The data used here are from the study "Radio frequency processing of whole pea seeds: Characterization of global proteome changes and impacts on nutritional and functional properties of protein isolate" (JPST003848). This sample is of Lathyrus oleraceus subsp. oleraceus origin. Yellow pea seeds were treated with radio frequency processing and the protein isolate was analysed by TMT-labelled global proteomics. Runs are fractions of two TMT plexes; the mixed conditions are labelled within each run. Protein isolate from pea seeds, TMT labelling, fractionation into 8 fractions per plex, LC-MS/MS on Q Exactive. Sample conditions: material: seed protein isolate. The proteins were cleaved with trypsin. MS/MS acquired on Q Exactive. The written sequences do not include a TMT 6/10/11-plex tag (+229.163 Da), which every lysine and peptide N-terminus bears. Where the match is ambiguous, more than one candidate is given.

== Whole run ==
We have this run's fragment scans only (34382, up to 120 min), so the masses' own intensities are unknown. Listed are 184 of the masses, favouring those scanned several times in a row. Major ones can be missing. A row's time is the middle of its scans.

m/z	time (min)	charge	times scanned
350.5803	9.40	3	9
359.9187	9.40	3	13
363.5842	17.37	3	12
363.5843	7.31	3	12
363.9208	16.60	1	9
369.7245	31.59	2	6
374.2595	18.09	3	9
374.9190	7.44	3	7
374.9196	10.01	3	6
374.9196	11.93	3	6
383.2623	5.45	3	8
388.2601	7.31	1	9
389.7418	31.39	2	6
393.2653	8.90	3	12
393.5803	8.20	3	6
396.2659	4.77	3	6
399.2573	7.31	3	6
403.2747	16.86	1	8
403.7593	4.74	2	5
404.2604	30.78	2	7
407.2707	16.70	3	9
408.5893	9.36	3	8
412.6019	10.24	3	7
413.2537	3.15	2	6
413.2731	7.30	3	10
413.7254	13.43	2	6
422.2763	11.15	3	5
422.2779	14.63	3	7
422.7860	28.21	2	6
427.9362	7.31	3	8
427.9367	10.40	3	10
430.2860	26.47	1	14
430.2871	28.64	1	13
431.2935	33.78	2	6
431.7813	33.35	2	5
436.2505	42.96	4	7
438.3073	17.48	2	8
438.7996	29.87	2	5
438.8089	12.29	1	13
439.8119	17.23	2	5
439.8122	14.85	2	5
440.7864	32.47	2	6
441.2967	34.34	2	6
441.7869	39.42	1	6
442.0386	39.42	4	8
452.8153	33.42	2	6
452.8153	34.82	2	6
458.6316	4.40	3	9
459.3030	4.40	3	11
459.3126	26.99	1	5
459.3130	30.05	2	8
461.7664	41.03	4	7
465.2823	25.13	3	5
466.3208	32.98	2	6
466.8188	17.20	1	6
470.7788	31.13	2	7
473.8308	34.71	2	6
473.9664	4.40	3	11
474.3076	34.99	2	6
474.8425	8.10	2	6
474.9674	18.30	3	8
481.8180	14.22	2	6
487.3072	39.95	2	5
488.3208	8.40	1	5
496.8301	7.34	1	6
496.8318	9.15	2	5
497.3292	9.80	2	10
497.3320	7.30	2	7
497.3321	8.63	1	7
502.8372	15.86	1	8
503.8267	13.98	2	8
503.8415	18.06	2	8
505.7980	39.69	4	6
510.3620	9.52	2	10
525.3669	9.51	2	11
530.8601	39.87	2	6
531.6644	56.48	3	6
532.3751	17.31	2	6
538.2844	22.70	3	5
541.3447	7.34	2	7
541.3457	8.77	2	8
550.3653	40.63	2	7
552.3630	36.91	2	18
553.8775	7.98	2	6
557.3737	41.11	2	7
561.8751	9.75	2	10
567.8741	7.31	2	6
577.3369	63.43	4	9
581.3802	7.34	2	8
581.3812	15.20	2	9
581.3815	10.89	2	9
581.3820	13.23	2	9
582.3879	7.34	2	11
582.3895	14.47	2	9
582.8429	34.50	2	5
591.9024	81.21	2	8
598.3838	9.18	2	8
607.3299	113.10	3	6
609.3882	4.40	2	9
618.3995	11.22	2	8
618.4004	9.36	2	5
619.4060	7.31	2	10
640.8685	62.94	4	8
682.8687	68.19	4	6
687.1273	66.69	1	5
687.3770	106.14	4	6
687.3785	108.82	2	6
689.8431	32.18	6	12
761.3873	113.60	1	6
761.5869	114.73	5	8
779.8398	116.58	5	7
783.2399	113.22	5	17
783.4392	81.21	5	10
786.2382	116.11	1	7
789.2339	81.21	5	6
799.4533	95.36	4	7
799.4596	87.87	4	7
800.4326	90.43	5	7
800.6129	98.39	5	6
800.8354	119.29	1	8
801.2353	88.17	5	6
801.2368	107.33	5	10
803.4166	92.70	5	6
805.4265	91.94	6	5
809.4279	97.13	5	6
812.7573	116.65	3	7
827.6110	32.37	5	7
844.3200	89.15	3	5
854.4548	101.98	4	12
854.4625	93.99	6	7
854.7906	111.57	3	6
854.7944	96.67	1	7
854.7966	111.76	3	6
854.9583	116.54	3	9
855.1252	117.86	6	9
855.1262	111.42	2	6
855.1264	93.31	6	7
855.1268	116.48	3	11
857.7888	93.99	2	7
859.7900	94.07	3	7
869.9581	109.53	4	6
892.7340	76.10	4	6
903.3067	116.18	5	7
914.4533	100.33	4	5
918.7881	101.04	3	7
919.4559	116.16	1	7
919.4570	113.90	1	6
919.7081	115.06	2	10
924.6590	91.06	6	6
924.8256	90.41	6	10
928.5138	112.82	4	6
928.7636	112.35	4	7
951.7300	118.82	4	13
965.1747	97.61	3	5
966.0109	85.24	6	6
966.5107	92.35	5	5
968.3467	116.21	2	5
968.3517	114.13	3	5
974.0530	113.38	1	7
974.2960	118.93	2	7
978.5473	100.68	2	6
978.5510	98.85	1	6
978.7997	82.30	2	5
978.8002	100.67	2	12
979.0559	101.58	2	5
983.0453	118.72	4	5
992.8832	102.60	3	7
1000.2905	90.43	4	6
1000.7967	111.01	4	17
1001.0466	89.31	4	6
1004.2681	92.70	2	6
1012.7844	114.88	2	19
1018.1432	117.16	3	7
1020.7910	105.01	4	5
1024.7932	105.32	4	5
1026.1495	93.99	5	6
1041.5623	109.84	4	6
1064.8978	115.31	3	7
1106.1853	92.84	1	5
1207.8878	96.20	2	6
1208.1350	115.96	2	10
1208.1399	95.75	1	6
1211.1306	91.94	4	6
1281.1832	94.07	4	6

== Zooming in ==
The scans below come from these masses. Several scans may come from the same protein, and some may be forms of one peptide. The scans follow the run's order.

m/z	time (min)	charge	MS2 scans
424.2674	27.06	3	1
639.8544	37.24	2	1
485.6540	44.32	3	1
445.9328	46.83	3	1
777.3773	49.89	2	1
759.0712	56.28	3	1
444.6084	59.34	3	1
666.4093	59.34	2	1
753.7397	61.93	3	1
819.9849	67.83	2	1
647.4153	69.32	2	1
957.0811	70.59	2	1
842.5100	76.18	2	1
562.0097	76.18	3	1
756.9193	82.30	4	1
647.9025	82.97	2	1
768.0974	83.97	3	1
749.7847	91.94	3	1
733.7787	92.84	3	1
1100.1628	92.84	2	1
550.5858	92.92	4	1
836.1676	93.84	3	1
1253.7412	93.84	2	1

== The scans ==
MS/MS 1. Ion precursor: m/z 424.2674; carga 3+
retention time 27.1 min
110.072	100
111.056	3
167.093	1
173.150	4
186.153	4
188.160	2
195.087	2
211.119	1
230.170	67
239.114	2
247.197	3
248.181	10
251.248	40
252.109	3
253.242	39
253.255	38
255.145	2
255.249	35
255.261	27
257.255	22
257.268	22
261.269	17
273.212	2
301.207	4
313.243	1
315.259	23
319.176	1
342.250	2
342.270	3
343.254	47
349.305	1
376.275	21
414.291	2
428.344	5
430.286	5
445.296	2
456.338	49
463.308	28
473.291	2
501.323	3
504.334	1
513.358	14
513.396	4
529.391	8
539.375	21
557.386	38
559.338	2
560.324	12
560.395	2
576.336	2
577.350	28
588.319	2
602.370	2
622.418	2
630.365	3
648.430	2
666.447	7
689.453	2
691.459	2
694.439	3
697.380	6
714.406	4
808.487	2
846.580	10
Assignment: ILTHNSK [high]
Assignments:
ion	m/z
imm. H	110.072
internal-TH-CO	211.119
whole tag	230.170
internal-TH	239.114
internal-HN	252.109
a1	315.259
b1	343.254
y1	376.275
a2	428.344
y2-H2O	445.296
b2	456.338
y2	463.308
a3	529.391
b3-H2O	539.375
b3	557.386
y3-H2O	559.338
y3-NH3	560.324
y3	577.350
a4	666.447
b4	694.439
y4-NH3	697.380
y4	714.406
b5	808.487

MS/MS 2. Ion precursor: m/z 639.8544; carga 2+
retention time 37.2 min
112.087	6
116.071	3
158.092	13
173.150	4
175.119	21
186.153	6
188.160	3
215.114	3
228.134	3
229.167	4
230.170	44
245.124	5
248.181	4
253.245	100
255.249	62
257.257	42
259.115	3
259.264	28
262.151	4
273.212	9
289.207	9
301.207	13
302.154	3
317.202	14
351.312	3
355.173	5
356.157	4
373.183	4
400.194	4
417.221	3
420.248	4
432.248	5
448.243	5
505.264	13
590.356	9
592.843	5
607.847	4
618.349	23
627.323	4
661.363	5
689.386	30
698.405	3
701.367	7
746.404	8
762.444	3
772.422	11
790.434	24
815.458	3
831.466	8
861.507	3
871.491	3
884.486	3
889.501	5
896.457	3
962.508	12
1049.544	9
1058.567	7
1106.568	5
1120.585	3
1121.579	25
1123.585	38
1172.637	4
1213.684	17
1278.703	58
Assignment: SMGLATVQSR [high]
Assignments:
ion	m/z
imm. R-NH3	112.087
y1-NH3	158.092
y1	175.119
whole tag	230.170
y2-NH3	245.124
y2	262.151
a1	289.207
internal-MGL	302.154
b1	317.202
y3-NH3	373.183
a2	420.248
b2	448.243
b3	505.264
a4	590.356
b4	618.349
y6	661.363
b5	689.386
b6-H2O	772.422
b6	790.434
y8	831.466
a7	861.507
b7-H2O	871.491
b7	889.501
y9	962.508
parent	1278.703

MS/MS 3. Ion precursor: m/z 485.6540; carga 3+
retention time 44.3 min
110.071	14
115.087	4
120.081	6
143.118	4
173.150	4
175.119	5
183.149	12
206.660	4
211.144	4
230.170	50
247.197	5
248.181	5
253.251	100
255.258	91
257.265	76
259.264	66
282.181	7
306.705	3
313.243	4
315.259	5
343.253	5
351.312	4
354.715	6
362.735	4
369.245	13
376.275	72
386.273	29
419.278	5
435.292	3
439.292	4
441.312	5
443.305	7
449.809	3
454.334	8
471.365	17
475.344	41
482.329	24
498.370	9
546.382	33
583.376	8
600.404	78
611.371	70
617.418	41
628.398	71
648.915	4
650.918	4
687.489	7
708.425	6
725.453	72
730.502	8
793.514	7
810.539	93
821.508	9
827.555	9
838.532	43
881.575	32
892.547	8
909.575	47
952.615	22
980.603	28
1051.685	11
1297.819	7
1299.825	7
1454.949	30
Assignment: RLEPLAAVK [high]
Assignments:
ion	m/z
internal-PL-CO	183.149
internal-PL	211.144
whole tag	230.170
internal-PLA	282.181
b4-NH3++	354.715
y1	376.275
b1	386.273
a2	471.365
y2	475.344
b2-NH3	482.329
y3	546.382
a3	600.404
b3-NH3	611.371
y4	617.418
b3	628.398
b4-NH3	708.425
b4	725.453
y5	730.502
a5	810.539
b5-NH3	821.508
y6	827.555
b5	838.532
a6	881.575
b6-NH3	892.547
b6	909.575
a7	952.615
b7	980.603
parent	1454.949

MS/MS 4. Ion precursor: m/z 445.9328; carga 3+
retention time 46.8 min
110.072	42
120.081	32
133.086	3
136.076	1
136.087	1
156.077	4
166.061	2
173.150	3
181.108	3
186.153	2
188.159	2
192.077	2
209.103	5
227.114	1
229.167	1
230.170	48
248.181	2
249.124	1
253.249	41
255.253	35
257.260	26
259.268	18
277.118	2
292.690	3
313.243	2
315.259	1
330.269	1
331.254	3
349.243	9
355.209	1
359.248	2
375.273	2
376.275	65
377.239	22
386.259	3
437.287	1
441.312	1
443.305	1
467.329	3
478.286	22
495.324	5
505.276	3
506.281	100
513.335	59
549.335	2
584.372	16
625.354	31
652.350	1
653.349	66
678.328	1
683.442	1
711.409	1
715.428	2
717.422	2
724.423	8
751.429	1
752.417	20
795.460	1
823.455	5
Assignment: FEFVAHK [high]
Assignments:
ion	m/z
imm. H	110.072
imm. F	120.081
internal-AH-CO	181.108
internal-AH	209.103
whole tag	230.170
internal-EF-CO	249.124
internal-EF	277.118
y3++	292.690
a1	349.243
y1-NH3	359.248
y1	376.275
b1	377.239
a2	478.286
y2-H2O	495.324
b2	506.281
y2	513.335
y3	584.372
a3	625.354
b3	653.349
y4	683.442
a4	724.423
b4	752.417
a5	795.460
b5	823.455

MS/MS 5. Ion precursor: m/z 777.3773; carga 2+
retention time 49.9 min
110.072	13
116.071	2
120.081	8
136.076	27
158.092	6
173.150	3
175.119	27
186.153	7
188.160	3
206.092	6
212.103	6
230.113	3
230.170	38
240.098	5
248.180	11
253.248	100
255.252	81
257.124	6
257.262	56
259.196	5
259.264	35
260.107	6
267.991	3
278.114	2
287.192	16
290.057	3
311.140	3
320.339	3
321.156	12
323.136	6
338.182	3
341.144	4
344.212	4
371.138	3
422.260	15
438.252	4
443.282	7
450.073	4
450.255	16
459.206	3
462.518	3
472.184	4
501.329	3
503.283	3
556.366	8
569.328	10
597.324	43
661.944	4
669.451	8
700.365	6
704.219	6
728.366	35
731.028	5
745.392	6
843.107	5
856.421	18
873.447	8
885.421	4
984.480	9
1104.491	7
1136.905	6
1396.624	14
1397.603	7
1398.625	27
Assignment: GYFMQQTMYR [high]
Assignments:
ion	m/z
imm. F	120.081
imm. Y	136.076
y1-NH3	158.092
y1	175.119
whole tag	230.170
a1	259.196
b1	287.192
y2-NH3	321.156
y2	338.182
a2	422.260
b2	450.255
a3	569.328
b3	597.324
a4	700.365
b4	728.366
b5	856.421
b6	984.480
y8	1104.491

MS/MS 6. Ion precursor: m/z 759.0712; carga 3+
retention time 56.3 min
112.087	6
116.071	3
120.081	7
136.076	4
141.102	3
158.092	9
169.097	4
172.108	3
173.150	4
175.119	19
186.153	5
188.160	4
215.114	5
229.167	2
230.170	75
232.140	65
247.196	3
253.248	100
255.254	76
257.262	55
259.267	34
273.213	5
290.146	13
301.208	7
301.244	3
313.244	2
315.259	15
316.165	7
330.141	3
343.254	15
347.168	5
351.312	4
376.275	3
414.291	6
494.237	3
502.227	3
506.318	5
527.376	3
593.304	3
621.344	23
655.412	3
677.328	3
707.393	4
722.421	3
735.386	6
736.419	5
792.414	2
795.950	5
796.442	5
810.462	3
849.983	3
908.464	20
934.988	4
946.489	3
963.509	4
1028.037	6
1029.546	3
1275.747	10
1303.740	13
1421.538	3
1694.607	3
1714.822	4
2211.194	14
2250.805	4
Assignment: IYDNM(ox)QKPAFVFDGR [high]
Assignments:
ion	m/z
imm. R-NH3	112.087
imm. F	120.081
imm. Y	136.076
y1-NH3	158.092
y1	175.119
y2-NH3	215.114
whole tag	230.170
y2	232.140
a1	315.259
internal-PAF	316.165
y3-NH3	330.141
b1	343.254
y3	347.168
y4	494.237
b2	506.318
y5	593.304
b3	621.344
internal-PAFVFD	677.328
a4	707.393
b4	735.386
y8	908.464
b6-CH4SO	946.489
b7-CH4SO	1303.740

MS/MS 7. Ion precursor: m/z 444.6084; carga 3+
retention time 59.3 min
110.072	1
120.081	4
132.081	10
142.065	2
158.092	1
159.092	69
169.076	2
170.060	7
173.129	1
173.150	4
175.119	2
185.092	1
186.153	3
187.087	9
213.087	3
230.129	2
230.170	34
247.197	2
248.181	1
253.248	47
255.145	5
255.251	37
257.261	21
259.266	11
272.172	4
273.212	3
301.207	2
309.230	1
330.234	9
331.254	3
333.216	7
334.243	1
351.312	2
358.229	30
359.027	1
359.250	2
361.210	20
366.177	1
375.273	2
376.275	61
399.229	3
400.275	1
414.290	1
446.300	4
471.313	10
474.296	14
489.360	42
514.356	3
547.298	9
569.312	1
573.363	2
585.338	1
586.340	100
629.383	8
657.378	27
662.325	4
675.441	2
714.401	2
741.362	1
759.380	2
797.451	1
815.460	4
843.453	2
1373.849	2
Assignment: QLDAWLK [high]
Assignments:
ion	m/z
imm. W	159.092
whole tag	230.170
a1	330.234
b1	358.229
y1-NH3	359.250
y1	376.275
b2	471.313
y2	489.360
b3-NH3	569.312
b3	586.340
a4	629.383
b4	657.378
y3	675.441
a5	815.460
b5	843.453

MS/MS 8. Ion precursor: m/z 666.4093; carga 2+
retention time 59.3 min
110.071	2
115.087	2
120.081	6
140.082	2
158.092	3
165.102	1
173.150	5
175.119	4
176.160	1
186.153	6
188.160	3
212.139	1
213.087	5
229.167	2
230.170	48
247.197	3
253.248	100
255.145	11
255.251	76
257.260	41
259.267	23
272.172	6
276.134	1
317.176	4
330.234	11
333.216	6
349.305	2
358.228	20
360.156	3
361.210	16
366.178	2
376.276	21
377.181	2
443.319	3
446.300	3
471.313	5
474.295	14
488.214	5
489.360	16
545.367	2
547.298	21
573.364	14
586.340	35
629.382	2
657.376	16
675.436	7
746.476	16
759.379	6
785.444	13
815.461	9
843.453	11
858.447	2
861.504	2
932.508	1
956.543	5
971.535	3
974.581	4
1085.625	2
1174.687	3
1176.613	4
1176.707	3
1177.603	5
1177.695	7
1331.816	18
The same neutral mass as scan 7, at another charge and at about the same time. Recurring here: scan 7's b1, b2, b3, b4, b5, y1, y2 and y3.
Assignment: QLDAWLK [high]
Assignments:
ion	m/z
whole tag	230.170
a1	330.234
b1	358.228
y1	376.276
a2	443.319
b2	471.313
y2	489.360
b3	586.340
a4	629.382
b4	657.376
y3	675.436
y4	746.476
a5	815.461
b5	843.453
y5	861.504
b6	956.543
y6	974.581
parent	1331.816
Likely co-fragmented peptide: MIVPDFQPR, 2+, precursor 666.37. Ions: y1 175.119, y2 272.172, b2 474.295, y4 547.298, b3 573.364, y6 759.379, b5 785.444, y7 858.447, b6 932.508, y8 971.535

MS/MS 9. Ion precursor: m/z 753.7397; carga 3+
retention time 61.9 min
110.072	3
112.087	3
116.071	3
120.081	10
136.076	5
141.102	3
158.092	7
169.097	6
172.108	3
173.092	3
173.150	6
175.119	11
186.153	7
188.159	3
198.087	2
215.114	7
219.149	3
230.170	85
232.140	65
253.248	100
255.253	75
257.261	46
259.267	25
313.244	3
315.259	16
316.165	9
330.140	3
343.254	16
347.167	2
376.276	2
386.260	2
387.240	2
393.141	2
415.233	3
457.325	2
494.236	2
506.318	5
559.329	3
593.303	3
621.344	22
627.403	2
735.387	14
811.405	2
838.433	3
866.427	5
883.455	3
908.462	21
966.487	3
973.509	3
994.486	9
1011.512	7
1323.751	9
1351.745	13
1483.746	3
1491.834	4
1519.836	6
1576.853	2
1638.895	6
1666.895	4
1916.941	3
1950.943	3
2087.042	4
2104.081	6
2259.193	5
Compared with scan 6, this peptide measures about 15.99 Da lighter. Shared peaks include scan 6's b3, b4, y1, y2, y3, y4, y5 and y8.
Assignment: IYDNMQKPAFVFDGR [high]
Assignments:
ion	m/z
imm. R-NH3	112.087
imm. F	120.081
imm. Y	136.076
y1-NH3	158.092
y1	175.119
y2-NH3	215.114
whole tag	230.170
y2	232.140
a1	315.259
internal-PAF	316.165
y3-NH3	330.140
b1	343.254
y3	347.167
internal-YDN	393.141
internal-PAFV	415.233
y4	494.236
b2	506.318
y5	593.303
b3	621.344
b4	735.387
y7	811.405
a5	838.433
b5	866.427
y8	908.462
a6	966.487
b6	994.486
a7	1323.751
b7	1351.745
a9	1491.834
b9	1519.836
b10	1666.895
y14	1916.941
parent	2259.193

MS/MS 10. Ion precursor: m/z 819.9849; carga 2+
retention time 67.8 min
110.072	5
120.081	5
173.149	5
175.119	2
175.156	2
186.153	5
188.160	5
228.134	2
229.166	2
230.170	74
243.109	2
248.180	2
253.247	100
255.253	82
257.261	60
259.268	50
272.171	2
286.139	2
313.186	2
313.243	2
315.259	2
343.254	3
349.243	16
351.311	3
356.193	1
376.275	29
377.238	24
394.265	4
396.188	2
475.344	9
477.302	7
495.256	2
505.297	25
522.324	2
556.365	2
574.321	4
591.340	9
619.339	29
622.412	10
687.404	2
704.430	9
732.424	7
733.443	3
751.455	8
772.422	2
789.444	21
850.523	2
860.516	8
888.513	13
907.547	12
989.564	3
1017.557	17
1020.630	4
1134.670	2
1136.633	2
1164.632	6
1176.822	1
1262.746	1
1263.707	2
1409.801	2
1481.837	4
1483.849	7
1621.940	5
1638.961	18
Assignment: FQNLGVEFVK [high]
Assignments:
ion	m/z
imm. F	120.081
whole tag	230.170
internal-GVE	286.139
a1	349.243
internal-QNL	356.193
y1	376.275
b1	377.238
y2	475.344
a2	477.302
b2	505.297
a3	591.340
b3	619.339
y3	622.412
a4	704.430
b4	732.424
y4-H2O	733.443
y4	751.455
b5-NH3	772.422
b5	789.444
y5	850.523
a6	860.516
b6	888.513
y6	907.547
a7	989.564
b7	1017.557
y7	1020.630
y8	1134.670
a8	1136.633
b8	1164.632
parent	1638.961

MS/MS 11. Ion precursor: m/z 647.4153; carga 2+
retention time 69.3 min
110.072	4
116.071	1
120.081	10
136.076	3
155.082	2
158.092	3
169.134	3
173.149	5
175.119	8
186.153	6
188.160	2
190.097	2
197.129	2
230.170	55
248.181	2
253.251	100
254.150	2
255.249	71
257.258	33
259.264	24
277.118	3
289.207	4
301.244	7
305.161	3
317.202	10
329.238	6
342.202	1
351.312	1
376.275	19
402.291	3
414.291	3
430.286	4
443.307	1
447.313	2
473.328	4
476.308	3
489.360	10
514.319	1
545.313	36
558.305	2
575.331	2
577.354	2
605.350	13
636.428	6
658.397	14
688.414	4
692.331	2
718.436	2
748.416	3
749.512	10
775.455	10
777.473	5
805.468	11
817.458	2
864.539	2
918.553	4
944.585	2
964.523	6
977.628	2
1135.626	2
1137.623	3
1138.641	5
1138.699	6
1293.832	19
Assignment: SLDLFLK [fairly high]; else SIDIFLK [very low]
The sequence fits with Ile and with Leu.
Assignments, taking the likeliest candidate:
ion	m/z
imm. F	120.081
whole tag	230.170
a1	289.207
b1	317.202
internal-LDL	342.202
y1	376.275
a2	402.291
b2	430.286
y2	489.360
b3	545.313
y3	636.428
b4	658.397
y4	749.512
a5	777.473
b5	805.468
y5	864.539
b6	918.553
y6	977.628
Likely co-fragmented peptide: VFEIGPVFR, 2+, precursor 646.88. Ions: y1 175.119, b2 476.308, y5 575.331, b3 605.350, y6 688.414, b4 718.436, b5 775.455, y7 817.458, y8 964.523

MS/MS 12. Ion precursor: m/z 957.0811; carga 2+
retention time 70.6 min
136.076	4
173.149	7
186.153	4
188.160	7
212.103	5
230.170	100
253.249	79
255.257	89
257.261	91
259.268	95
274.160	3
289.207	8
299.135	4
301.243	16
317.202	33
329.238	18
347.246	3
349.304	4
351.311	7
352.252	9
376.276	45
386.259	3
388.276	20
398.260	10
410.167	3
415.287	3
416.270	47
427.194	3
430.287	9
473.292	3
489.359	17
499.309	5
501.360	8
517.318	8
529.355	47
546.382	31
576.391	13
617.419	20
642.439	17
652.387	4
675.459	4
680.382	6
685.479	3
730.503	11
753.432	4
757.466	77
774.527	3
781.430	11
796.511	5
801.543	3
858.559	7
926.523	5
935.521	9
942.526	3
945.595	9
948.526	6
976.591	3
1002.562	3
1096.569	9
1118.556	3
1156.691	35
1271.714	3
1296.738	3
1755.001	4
Assignment: SVLLDPNSGALAGLK [high]
Assignments:
ion	m/z
internal-PN	212.103
whole tag	230.170
a1	289.207
internal-PNS	299.135
b1	317.202
y1	376.276
a2	388.276
b2-H2O	398.260
b2	416.270
internal-PNSGA	427.194
y2	489.359
a3	501.360
b3	529.355
y3	546.382
y4	617.419
b4	642.439
y5	730.503
b5	757.466
y6	801.543
y7	858.559
y8	945.595
y10	1156.691
y11	1271.714
b11	1296.738

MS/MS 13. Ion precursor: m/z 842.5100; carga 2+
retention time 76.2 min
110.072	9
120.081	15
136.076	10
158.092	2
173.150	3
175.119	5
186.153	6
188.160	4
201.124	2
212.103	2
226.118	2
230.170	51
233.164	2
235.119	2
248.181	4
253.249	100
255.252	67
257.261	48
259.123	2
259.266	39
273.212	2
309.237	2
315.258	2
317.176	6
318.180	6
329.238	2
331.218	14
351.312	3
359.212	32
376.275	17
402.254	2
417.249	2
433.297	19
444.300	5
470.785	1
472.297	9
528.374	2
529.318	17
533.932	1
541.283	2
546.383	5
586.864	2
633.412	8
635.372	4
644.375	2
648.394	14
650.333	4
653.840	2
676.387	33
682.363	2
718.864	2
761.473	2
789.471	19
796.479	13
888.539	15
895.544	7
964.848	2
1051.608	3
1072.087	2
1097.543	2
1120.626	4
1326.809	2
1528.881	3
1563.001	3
Assignment: EIGFIVYSIGK [high]
Assignments:
ion	m/z
imm. F	120.081
imm. Y	136.076
whole tag	230.170
internal-IGF	318.180
a1	331.218
b1	359.212
y1	376.275
internal-GFIV	417.249
y2	433.297
a2	444.300
b2	472.297
y3-H2O	528.374
b3	529.318
y3	546.383
y4	633.412
a4	648.394
b4	676.387
a5	761.473
b5	789.471
y5	796.479
b6	888.539
y6	895.544
b7	1051.608
b8-H2O	1120.626

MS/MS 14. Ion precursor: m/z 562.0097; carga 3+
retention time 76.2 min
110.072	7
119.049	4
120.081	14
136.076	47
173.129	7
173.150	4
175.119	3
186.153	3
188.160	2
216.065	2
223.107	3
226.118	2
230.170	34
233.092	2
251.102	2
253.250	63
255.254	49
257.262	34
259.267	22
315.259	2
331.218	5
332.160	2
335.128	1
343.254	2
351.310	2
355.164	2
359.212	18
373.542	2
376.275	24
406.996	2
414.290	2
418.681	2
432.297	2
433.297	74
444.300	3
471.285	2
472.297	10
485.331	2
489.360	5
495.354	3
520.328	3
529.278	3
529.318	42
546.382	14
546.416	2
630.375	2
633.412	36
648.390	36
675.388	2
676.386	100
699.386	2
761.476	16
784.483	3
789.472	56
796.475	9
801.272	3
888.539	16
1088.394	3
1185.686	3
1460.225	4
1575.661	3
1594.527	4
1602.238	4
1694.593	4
The same neutral mass as scan 13, in a different charge state and at about the same time. Shared peaks include that scan's b4, b5, b6, y1, y2, y3, y4 and y5.
Assignment: EIGFIVYSIGK [high]
Assignments:
ion	m/z
imm. F	120.081
imm. Y	136.076
internal-YS-CO	223.107
whole tag	230.170
internal-YS-H2O	233.092
internal-YS	251.102
a1	331.218
b1	359.212
y1	376.275
y2	433.297
a2	444.300
b2	472.297
b3	529.318
y3	546.382
y4	633.412
a4	648.390
b4	676.386
a5	761.476
b5	789.472
y5	796.475
b6	888.539

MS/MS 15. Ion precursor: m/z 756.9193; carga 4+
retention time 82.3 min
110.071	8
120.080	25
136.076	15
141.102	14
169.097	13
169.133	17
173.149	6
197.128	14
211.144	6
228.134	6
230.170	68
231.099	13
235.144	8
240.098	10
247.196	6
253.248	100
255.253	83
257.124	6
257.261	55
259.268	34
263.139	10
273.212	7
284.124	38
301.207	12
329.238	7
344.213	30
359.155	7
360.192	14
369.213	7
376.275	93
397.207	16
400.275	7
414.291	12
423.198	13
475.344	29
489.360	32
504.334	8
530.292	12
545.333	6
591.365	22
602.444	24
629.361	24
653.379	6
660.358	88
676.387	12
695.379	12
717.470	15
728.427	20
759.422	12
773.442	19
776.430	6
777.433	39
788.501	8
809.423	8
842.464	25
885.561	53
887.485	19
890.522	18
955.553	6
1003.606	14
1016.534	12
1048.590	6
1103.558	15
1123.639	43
Assignment: ALMDINESPVYVLLNPAINHSQK [high]
Assignments:
ion	m/z
imm. H	110.071
imm. Y	136.076
whole tag	230.170
a1	273.212
b1	301.207
internal-PVY	360.192
y1	376.275
b2	414.291
y2	504.334
b3	545.333
y3	591.365
b4	660.358
y4	728.427
b5	773.442
y5	842.464
b6	887.485
y6	955.553
b7	1016.534
b8	1103.558
y8	1123.639

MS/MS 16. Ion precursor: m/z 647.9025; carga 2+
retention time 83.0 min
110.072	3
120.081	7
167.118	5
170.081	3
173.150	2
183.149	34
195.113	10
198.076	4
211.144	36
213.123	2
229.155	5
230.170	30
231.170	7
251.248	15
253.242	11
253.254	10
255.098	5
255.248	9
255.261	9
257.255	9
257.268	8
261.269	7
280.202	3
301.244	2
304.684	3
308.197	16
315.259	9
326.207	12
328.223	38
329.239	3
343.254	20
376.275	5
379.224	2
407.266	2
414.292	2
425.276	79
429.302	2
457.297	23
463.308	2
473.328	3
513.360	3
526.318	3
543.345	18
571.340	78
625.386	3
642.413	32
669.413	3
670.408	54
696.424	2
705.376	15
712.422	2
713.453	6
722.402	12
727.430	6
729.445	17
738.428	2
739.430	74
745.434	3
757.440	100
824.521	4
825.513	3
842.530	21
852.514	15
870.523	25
Assignment: LNNVSLPPLV [high]
Assignments:
ion	m/z
internal-PP-CO	167.118
internal-LP-CO	183.149
internal-PP	195.113
internal-LP	211.144
whole tag	230.170
y2	231.170
internal-LPP	308.197
a1	315.259
y3	328.223
b1	343.254
y4-H2O	407.266
y4	425.276
a2	429.302
b2	457.297
a3	543.345
b3	571.340
y6	625.386
a4	642.413
b4	670.408
a5	729.445
b5-H2O	739.430
b5	757.440
a6	842.530
b6-H2O	852.514
b6	870.523

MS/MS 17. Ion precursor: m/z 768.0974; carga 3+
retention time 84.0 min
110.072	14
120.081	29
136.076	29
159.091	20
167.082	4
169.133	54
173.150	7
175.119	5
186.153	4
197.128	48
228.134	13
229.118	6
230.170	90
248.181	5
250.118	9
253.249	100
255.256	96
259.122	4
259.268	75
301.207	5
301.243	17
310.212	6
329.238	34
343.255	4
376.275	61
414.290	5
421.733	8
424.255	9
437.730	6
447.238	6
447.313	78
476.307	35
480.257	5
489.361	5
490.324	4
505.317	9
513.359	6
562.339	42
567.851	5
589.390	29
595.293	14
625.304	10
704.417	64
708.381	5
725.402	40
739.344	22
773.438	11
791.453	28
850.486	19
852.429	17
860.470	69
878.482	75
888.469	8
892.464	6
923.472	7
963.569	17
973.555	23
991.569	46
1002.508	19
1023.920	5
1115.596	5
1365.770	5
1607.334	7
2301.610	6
Assignment: VFLDSSLPVINYYDAK [high]
Assignments:
ion	m/z
imm. F	120.081
imm. Y	136.076
internal-PV-CO	169.133
internal-PV	197.128
internal-IN	228.134
internal-LD	229.118
whole tag	230.170
a1	301.243
internal-LPV	310.212
b1	329.238
y1	376.275
internal-PVIN	424.255
y2	447.313
b2	476.307
y3	562.339
b3	589.390
b4	704.417
y4-NH3	708.381
y4	725.402
b5-H2O	773.438
b5	791.453
a6	850.486
b6-H2O	860.470
b6	878.482
y5	888.469
a7	963.569
b7-H2O	973.555
b7	991.569
y6	1002.508
y7	1115.596

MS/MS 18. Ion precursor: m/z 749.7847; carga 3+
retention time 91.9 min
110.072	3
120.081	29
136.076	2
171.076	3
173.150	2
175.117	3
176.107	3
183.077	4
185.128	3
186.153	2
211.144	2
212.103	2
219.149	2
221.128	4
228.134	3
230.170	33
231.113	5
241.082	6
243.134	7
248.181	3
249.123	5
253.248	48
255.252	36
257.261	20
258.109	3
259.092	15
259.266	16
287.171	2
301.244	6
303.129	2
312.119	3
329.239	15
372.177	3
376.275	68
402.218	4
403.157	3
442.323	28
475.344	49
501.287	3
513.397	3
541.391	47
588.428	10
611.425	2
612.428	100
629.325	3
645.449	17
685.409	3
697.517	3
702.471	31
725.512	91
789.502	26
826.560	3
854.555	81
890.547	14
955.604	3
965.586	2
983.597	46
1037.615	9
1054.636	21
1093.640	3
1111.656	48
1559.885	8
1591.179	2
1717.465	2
Assignment: VLVALEEAGVFTSGGLVK [high]
Assignments:
ion	m/z
imm. F	120.081
internal-AL	185.128
internal-FT-CO	221.128
internal-AGV	228.134
whole tag	230.170
internal-FT-H2O	231.113
internal-EE-H2O	241.082
internal-LE	243.134
internal-FT	249.123
internal-EAG	258.109
internal-EE	259.092
a1	301.244
internal-TSGG	303.129
b1	329.239
internal-LEE	372.177
y1	376.275
b2	442.323
y2	475.344
a3	513.397
b3	541.391
y3	588.428
b4	612.428
y4	645.449
a5	697.517
y5	702.471
b5	725.512
y6	789.502
a6	826.560
b6	854.555
y7	890.547
a7	955.604
b7-H2O	965.586
b7	983.597
y8	1037.615
b8	1054.636
b9-H2O	1093.640
b9	1111.656

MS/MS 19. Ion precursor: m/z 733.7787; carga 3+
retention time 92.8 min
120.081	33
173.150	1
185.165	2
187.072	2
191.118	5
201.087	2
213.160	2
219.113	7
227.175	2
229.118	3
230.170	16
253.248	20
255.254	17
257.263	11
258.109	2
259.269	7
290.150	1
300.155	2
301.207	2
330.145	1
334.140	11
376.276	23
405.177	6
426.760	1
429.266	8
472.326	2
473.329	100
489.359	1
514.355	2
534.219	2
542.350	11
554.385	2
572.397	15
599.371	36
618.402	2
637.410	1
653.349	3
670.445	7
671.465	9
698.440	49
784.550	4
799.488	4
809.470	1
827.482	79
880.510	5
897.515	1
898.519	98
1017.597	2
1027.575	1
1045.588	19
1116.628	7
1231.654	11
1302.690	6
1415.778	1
Assignment: AQLGVEAFADALLVVPK [high]
Assignments:
ion	m/z
imm. F	120.081
internal-LV-CO	185.165
internal-AD	187.072
internal-AF-CO	191.118
internal-EA	201.087
internal-LV	213.160
internal-AF	219.113
internal-LL	227.175
internal-VE	229.118
whole tag	230.170
internal-ADA	258.109
internal-AFA	290.150
internal-VEA	300.155
b1	301.207
internal-FAD	334.140
y1	376.276
internal-AFAD	405.177
b2	429.266
y2	473.329
a3	514.355
b3	542.350
y3-H2O	554.385
y3	572.397
b4	599.371
a5	670.445
y4	671.465
b5	698.440
y5	784.550
a6	799.488
b6-H2O	809.470
b6	827.482
b7-H2O	880.510
b7	898.519
a8	1017.597
b8-H2O	1027.575
b8	1045.588
b9	1116.628
b10	1231.654
b11	1302.690
b12	1415.778

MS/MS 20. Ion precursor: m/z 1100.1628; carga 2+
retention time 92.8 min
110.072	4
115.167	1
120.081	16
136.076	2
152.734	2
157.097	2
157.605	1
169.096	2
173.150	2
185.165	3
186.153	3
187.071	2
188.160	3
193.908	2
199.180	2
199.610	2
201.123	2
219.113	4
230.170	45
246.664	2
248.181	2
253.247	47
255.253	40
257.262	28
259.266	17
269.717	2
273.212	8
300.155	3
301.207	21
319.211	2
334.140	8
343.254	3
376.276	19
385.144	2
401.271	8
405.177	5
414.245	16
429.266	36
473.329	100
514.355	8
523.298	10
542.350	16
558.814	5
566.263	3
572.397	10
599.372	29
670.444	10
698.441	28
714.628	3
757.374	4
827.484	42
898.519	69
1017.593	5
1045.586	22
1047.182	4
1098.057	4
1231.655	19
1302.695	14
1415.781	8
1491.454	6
Same neutral mass as scan 19, at another charge and at about the same time. The peaks in common include that scan's b7, b8, b10, b11, b12, y1, y2 and y3.
Assignment: AQLGVEAFADALLVVPK [high]
Assignments:
ion	m/z
imm. F	120.081
internal-GV	157.097
internal-AD	187.071
internal-AF	219.113
whole tag	230.170
a1	273.212
internal-VEA	300.155
b1	301.207
internal-FAD	334.140
y1	376.276
a2	401.271
internal-AFAD	405.177
b2	429.266
y2	473.329
a3	514.355
b3	542.350
y3	572.397
b4	599.372
a5	670.444
b5	698.441
b6	827.484
b7	898.519
a8	1017.593
b8	1045.586
b10	1231.655
b11	1302.695
b12	1415.781

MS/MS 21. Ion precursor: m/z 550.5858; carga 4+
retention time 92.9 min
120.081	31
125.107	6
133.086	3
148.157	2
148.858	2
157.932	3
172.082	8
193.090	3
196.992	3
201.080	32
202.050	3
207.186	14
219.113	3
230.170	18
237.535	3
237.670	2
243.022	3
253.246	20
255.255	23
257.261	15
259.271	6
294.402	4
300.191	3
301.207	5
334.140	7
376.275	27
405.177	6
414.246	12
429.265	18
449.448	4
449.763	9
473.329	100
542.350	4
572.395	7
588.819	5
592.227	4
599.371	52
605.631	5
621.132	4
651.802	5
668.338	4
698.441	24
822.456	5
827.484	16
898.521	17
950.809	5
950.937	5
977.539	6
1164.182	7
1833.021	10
Same neutral mass as scan 19, at another charge and at about the same time. Recurring here: scan 19's b3, b4, b5, b6, b7, y1, y2 and y3.
Assignment: AQLGVEAFADALLVVPK [high]
Assignments:
ion	m/z
imm. F	120.081
internal-AF	219.113
whole tag	230.170
b1	301.207
internal-FAD	334.140
y1	376.275
internal-AFAD	405.177
b2	429.265
y2	473.329
b3	542.350
y3	572.395
b4	599.371
b5	698.441
b6	827.484
b7	898.521

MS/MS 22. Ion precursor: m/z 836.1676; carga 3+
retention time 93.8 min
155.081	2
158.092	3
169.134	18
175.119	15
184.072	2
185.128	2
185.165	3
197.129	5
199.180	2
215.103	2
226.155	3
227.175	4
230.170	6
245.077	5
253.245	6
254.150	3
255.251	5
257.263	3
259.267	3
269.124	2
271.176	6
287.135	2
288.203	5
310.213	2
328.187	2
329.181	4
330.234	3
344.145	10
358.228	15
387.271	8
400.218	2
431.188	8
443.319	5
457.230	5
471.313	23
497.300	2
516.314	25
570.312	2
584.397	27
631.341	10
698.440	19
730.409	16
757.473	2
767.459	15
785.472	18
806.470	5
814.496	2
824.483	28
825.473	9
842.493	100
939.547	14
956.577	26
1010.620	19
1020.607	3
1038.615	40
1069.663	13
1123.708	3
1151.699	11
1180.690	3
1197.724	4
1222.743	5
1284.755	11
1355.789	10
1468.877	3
Assignment: QIINSGPVIASQLLLVDEVIR [high]
Assignments:
ion	m/z
internal-GP	155.081
y1-NH3	158.092
internal-PV-CO	169.134
y1	175.119
internal-IA	185.128
internal-PV	197.129
internal-II-CO	199.180
internal-VD	215.103
internal-II	227.175
whole tag	230.170
internal-DE	245.077
internal-GPV	254.150
internal-ASQ-H2O	269.124
y2-NH3	271.176
internal-ASQ	287.135
y2	288.203
internal-PVI	310.213
internal-LVD	328.187
internal-SQL	329.181
a1	330.234
internal-VDE	344.145
b1	358.228
y3	387.271
internal-IASQ	400.218
a2	443.319
internal-LVDE	457.230
b2	471.313
y4	516.314
b3	584.397
y5	631.341
b4	698.440
y6	730.409
a5	757.473
b5-H2O	767.459
b5	785.472
a6	814.496
b6-H2O	824.483
b6-NH3	825.473
b6	842.493
b7	939.547
y8	956.577
a8	1010.620
b8-H2O	1020.607
b8	1038.615
y9	1069.663
a9	1123.708
b9	1151.699
y10-NH3	1180.690
y10	1197.724
b10	1222.743
y11	1284.755
y12	1355.789
y13	1468.877

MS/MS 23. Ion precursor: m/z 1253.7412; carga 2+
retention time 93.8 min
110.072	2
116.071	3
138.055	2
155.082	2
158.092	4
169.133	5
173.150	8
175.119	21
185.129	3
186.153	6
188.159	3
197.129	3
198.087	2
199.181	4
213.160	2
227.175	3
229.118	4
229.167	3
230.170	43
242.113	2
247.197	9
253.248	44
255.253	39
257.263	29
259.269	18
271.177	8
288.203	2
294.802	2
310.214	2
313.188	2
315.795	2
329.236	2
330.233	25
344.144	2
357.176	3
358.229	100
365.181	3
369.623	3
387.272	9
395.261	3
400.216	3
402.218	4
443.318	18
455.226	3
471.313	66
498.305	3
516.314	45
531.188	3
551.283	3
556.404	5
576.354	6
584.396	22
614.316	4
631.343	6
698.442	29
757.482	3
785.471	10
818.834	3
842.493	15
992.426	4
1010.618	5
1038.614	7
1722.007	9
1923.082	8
The same neutral mass as scan 22, at another charge and at about the same time. Recurring here: that scan's b5, b6, b8, y1, y2, y3, y4 and y5.
Assignment: QIINSGPVIASQLLLVDEVIR [high]
Assignments:
ion	m/z
internal-GP	155.082
y1-NH3	158.092
internal-PV-CO	169.133
y1	175.119
internal-IA	185.129
internal-PV	197.129
internal-II-CO	199.181
internal-VI	213.160
internal-II	227.175
internal-EV	229.118
whole tag	230.170
internal-SGP	242.113
y2-NH3	271.177
y2	288.203
internal-PVI	310.214
a1	330.233
internal-VDE	344.144
b1	358.229
y3	387.272
internal-IASQ	400.216
a2	443.318
b2	471.313
y4-H2O	498.305
y4	516.314
a3	556.404
b3	584.396
y5-NH3	614.316
y5	631.343
b4	698.442
a5	757.482
b5	785.471
b6	842.493
a8	1010.618
b8	1038.614
y16	1722.007
y18	1923.082

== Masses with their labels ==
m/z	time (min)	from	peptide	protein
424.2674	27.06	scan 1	ILTHNSK	UDP-glucose 6-dehydrogenase (A0A9D4Y3M5)
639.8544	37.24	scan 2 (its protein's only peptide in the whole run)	SMGLATVQSR	Cytoplasmic 60S subunit biogenesis factor REI1 1 (A0A9D5A5X3) (rests on one peptide)
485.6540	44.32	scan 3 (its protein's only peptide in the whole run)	RLEPLAAVK	Uncharacterized protein (A0A9D4X3T6) (rests on one peptide)
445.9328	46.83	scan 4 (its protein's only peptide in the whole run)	FEFVAHK	GOLD domain-containing protein (A0A9D4Y8P1) (rests on one peptide)
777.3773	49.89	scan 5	GYFMQQTMYR	Lactoylglutathione lyase (A0A9D4ZYU4)
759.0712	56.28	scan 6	IYDNM(ox)QKPAFVFDGR	UDP-glucose 6-dehydrogenase (A0A9D4Y3M5)
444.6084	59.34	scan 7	QLDAWLK	UDP-glucose 6-dehydrogenase (A0A9D4Y3M5)
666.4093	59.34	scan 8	QLDAWLK	UDP-glucose 6-dehydrogenase (A0A9D4Y3M5)
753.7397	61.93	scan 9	IYDNMQKPAFVFDGR	UDP-glucose 6-dehydrogenase (A0A9D4Y3M5)
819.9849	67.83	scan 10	FQNLGVEFVK	Lactoylglutathione lyase (A0A9D4ZYU4)
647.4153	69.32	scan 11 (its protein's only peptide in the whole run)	SLDLFLK	glutamine--tRNA ligase (A0A9D4WII4) (rests on one peptide)
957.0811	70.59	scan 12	SVLLDPNSGALAGLK	3-hydroxyisobutyrate dehydrogenase-like 1, mitochondrial (A0A9D4VGU5)
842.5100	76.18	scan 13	EIGFIVYSIGK	UDP-glucose 6-dehydrogenase (A0A9D4Y3M5)
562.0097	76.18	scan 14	EIGFIVYSIGK	UDP-glucose 6-dehydrogenase (A0A9D4Y3M5)
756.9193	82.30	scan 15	ALMDINESPVYVLLNPAINHSQK	COP9 signalosome complex subunit 6 (A0A9D4WZK5)
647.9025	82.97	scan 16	LNNVSLPPLV	3-hydroxyisobutyrate dehydrogenase-like 1, mitochondrial (A0A9D4VGU5)
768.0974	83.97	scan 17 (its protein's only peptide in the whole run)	VFLDSSLPVINYYDAK	UMP-CMP kinase (A0A9D5AYB1) (rests on one peptide)
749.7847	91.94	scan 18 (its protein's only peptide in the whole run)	VLVALEEAGVFTSGGLVK	Peroxisome assembly protein 22 (A0A9D4X341) (rests on one peptide)
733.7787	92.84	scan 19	AQLGVEAFADALLVVPK	T-complex protein 1 subunit zeta 2 (A0A9D4Y537)
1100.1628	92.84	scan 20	AQLGVEAFADALLVVPK	T-complex protein 1 subunit zeta 2 (A0A9D4Y537)
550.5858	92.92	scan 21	AQLGVEAFADALLVVPK	T-complex protein 1 subunit zeta 2 (A0A9D4Y537)
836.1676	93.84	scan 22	QIINSGPVIASQLLLVDEVIR	T-complex protein 1 subunit zeta 2 (A0A9D4Y537)
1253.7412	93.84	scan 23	QIINSGPVIASQLLLVDEVIR	T-complex protein 1 subunit zeta 2 (A0A9D4Y537)

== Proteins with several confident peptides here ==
- Scans 1, 6, 7, 8, 9, 13 and 14: 4 peptides of UDP-glucose 6-dehydrogenase (KIW84_036069, A0A9D4Y3M5). These scans cover residues 140-146, 433-447 and 457-474 of its 480 residues.
- Scans 5 and 10: 2 peptides of Lactoylglutathione lyase (KIW84_074612, A0A9D4ZYU4). These scans cover residues 108-117 and 222-231 of its 269 residues.
- Scans 12 and 16: 2 peptides of 3-hydroxyisobutyrate dehydrogenase-like 1, mitochondrial (KIW84_070474, A0A9D4VGU5). These scans cover residues 110-124 and 325-334 of its 334 residues.
- Scans 19, 20, 21, 22 and 23: 2 peptides of T-complex protein 1 subunit zeta 2 (KIW84_036264, A0A9D4Y537). These scans cover residues 437-453 and 506-526 of its 535 residues.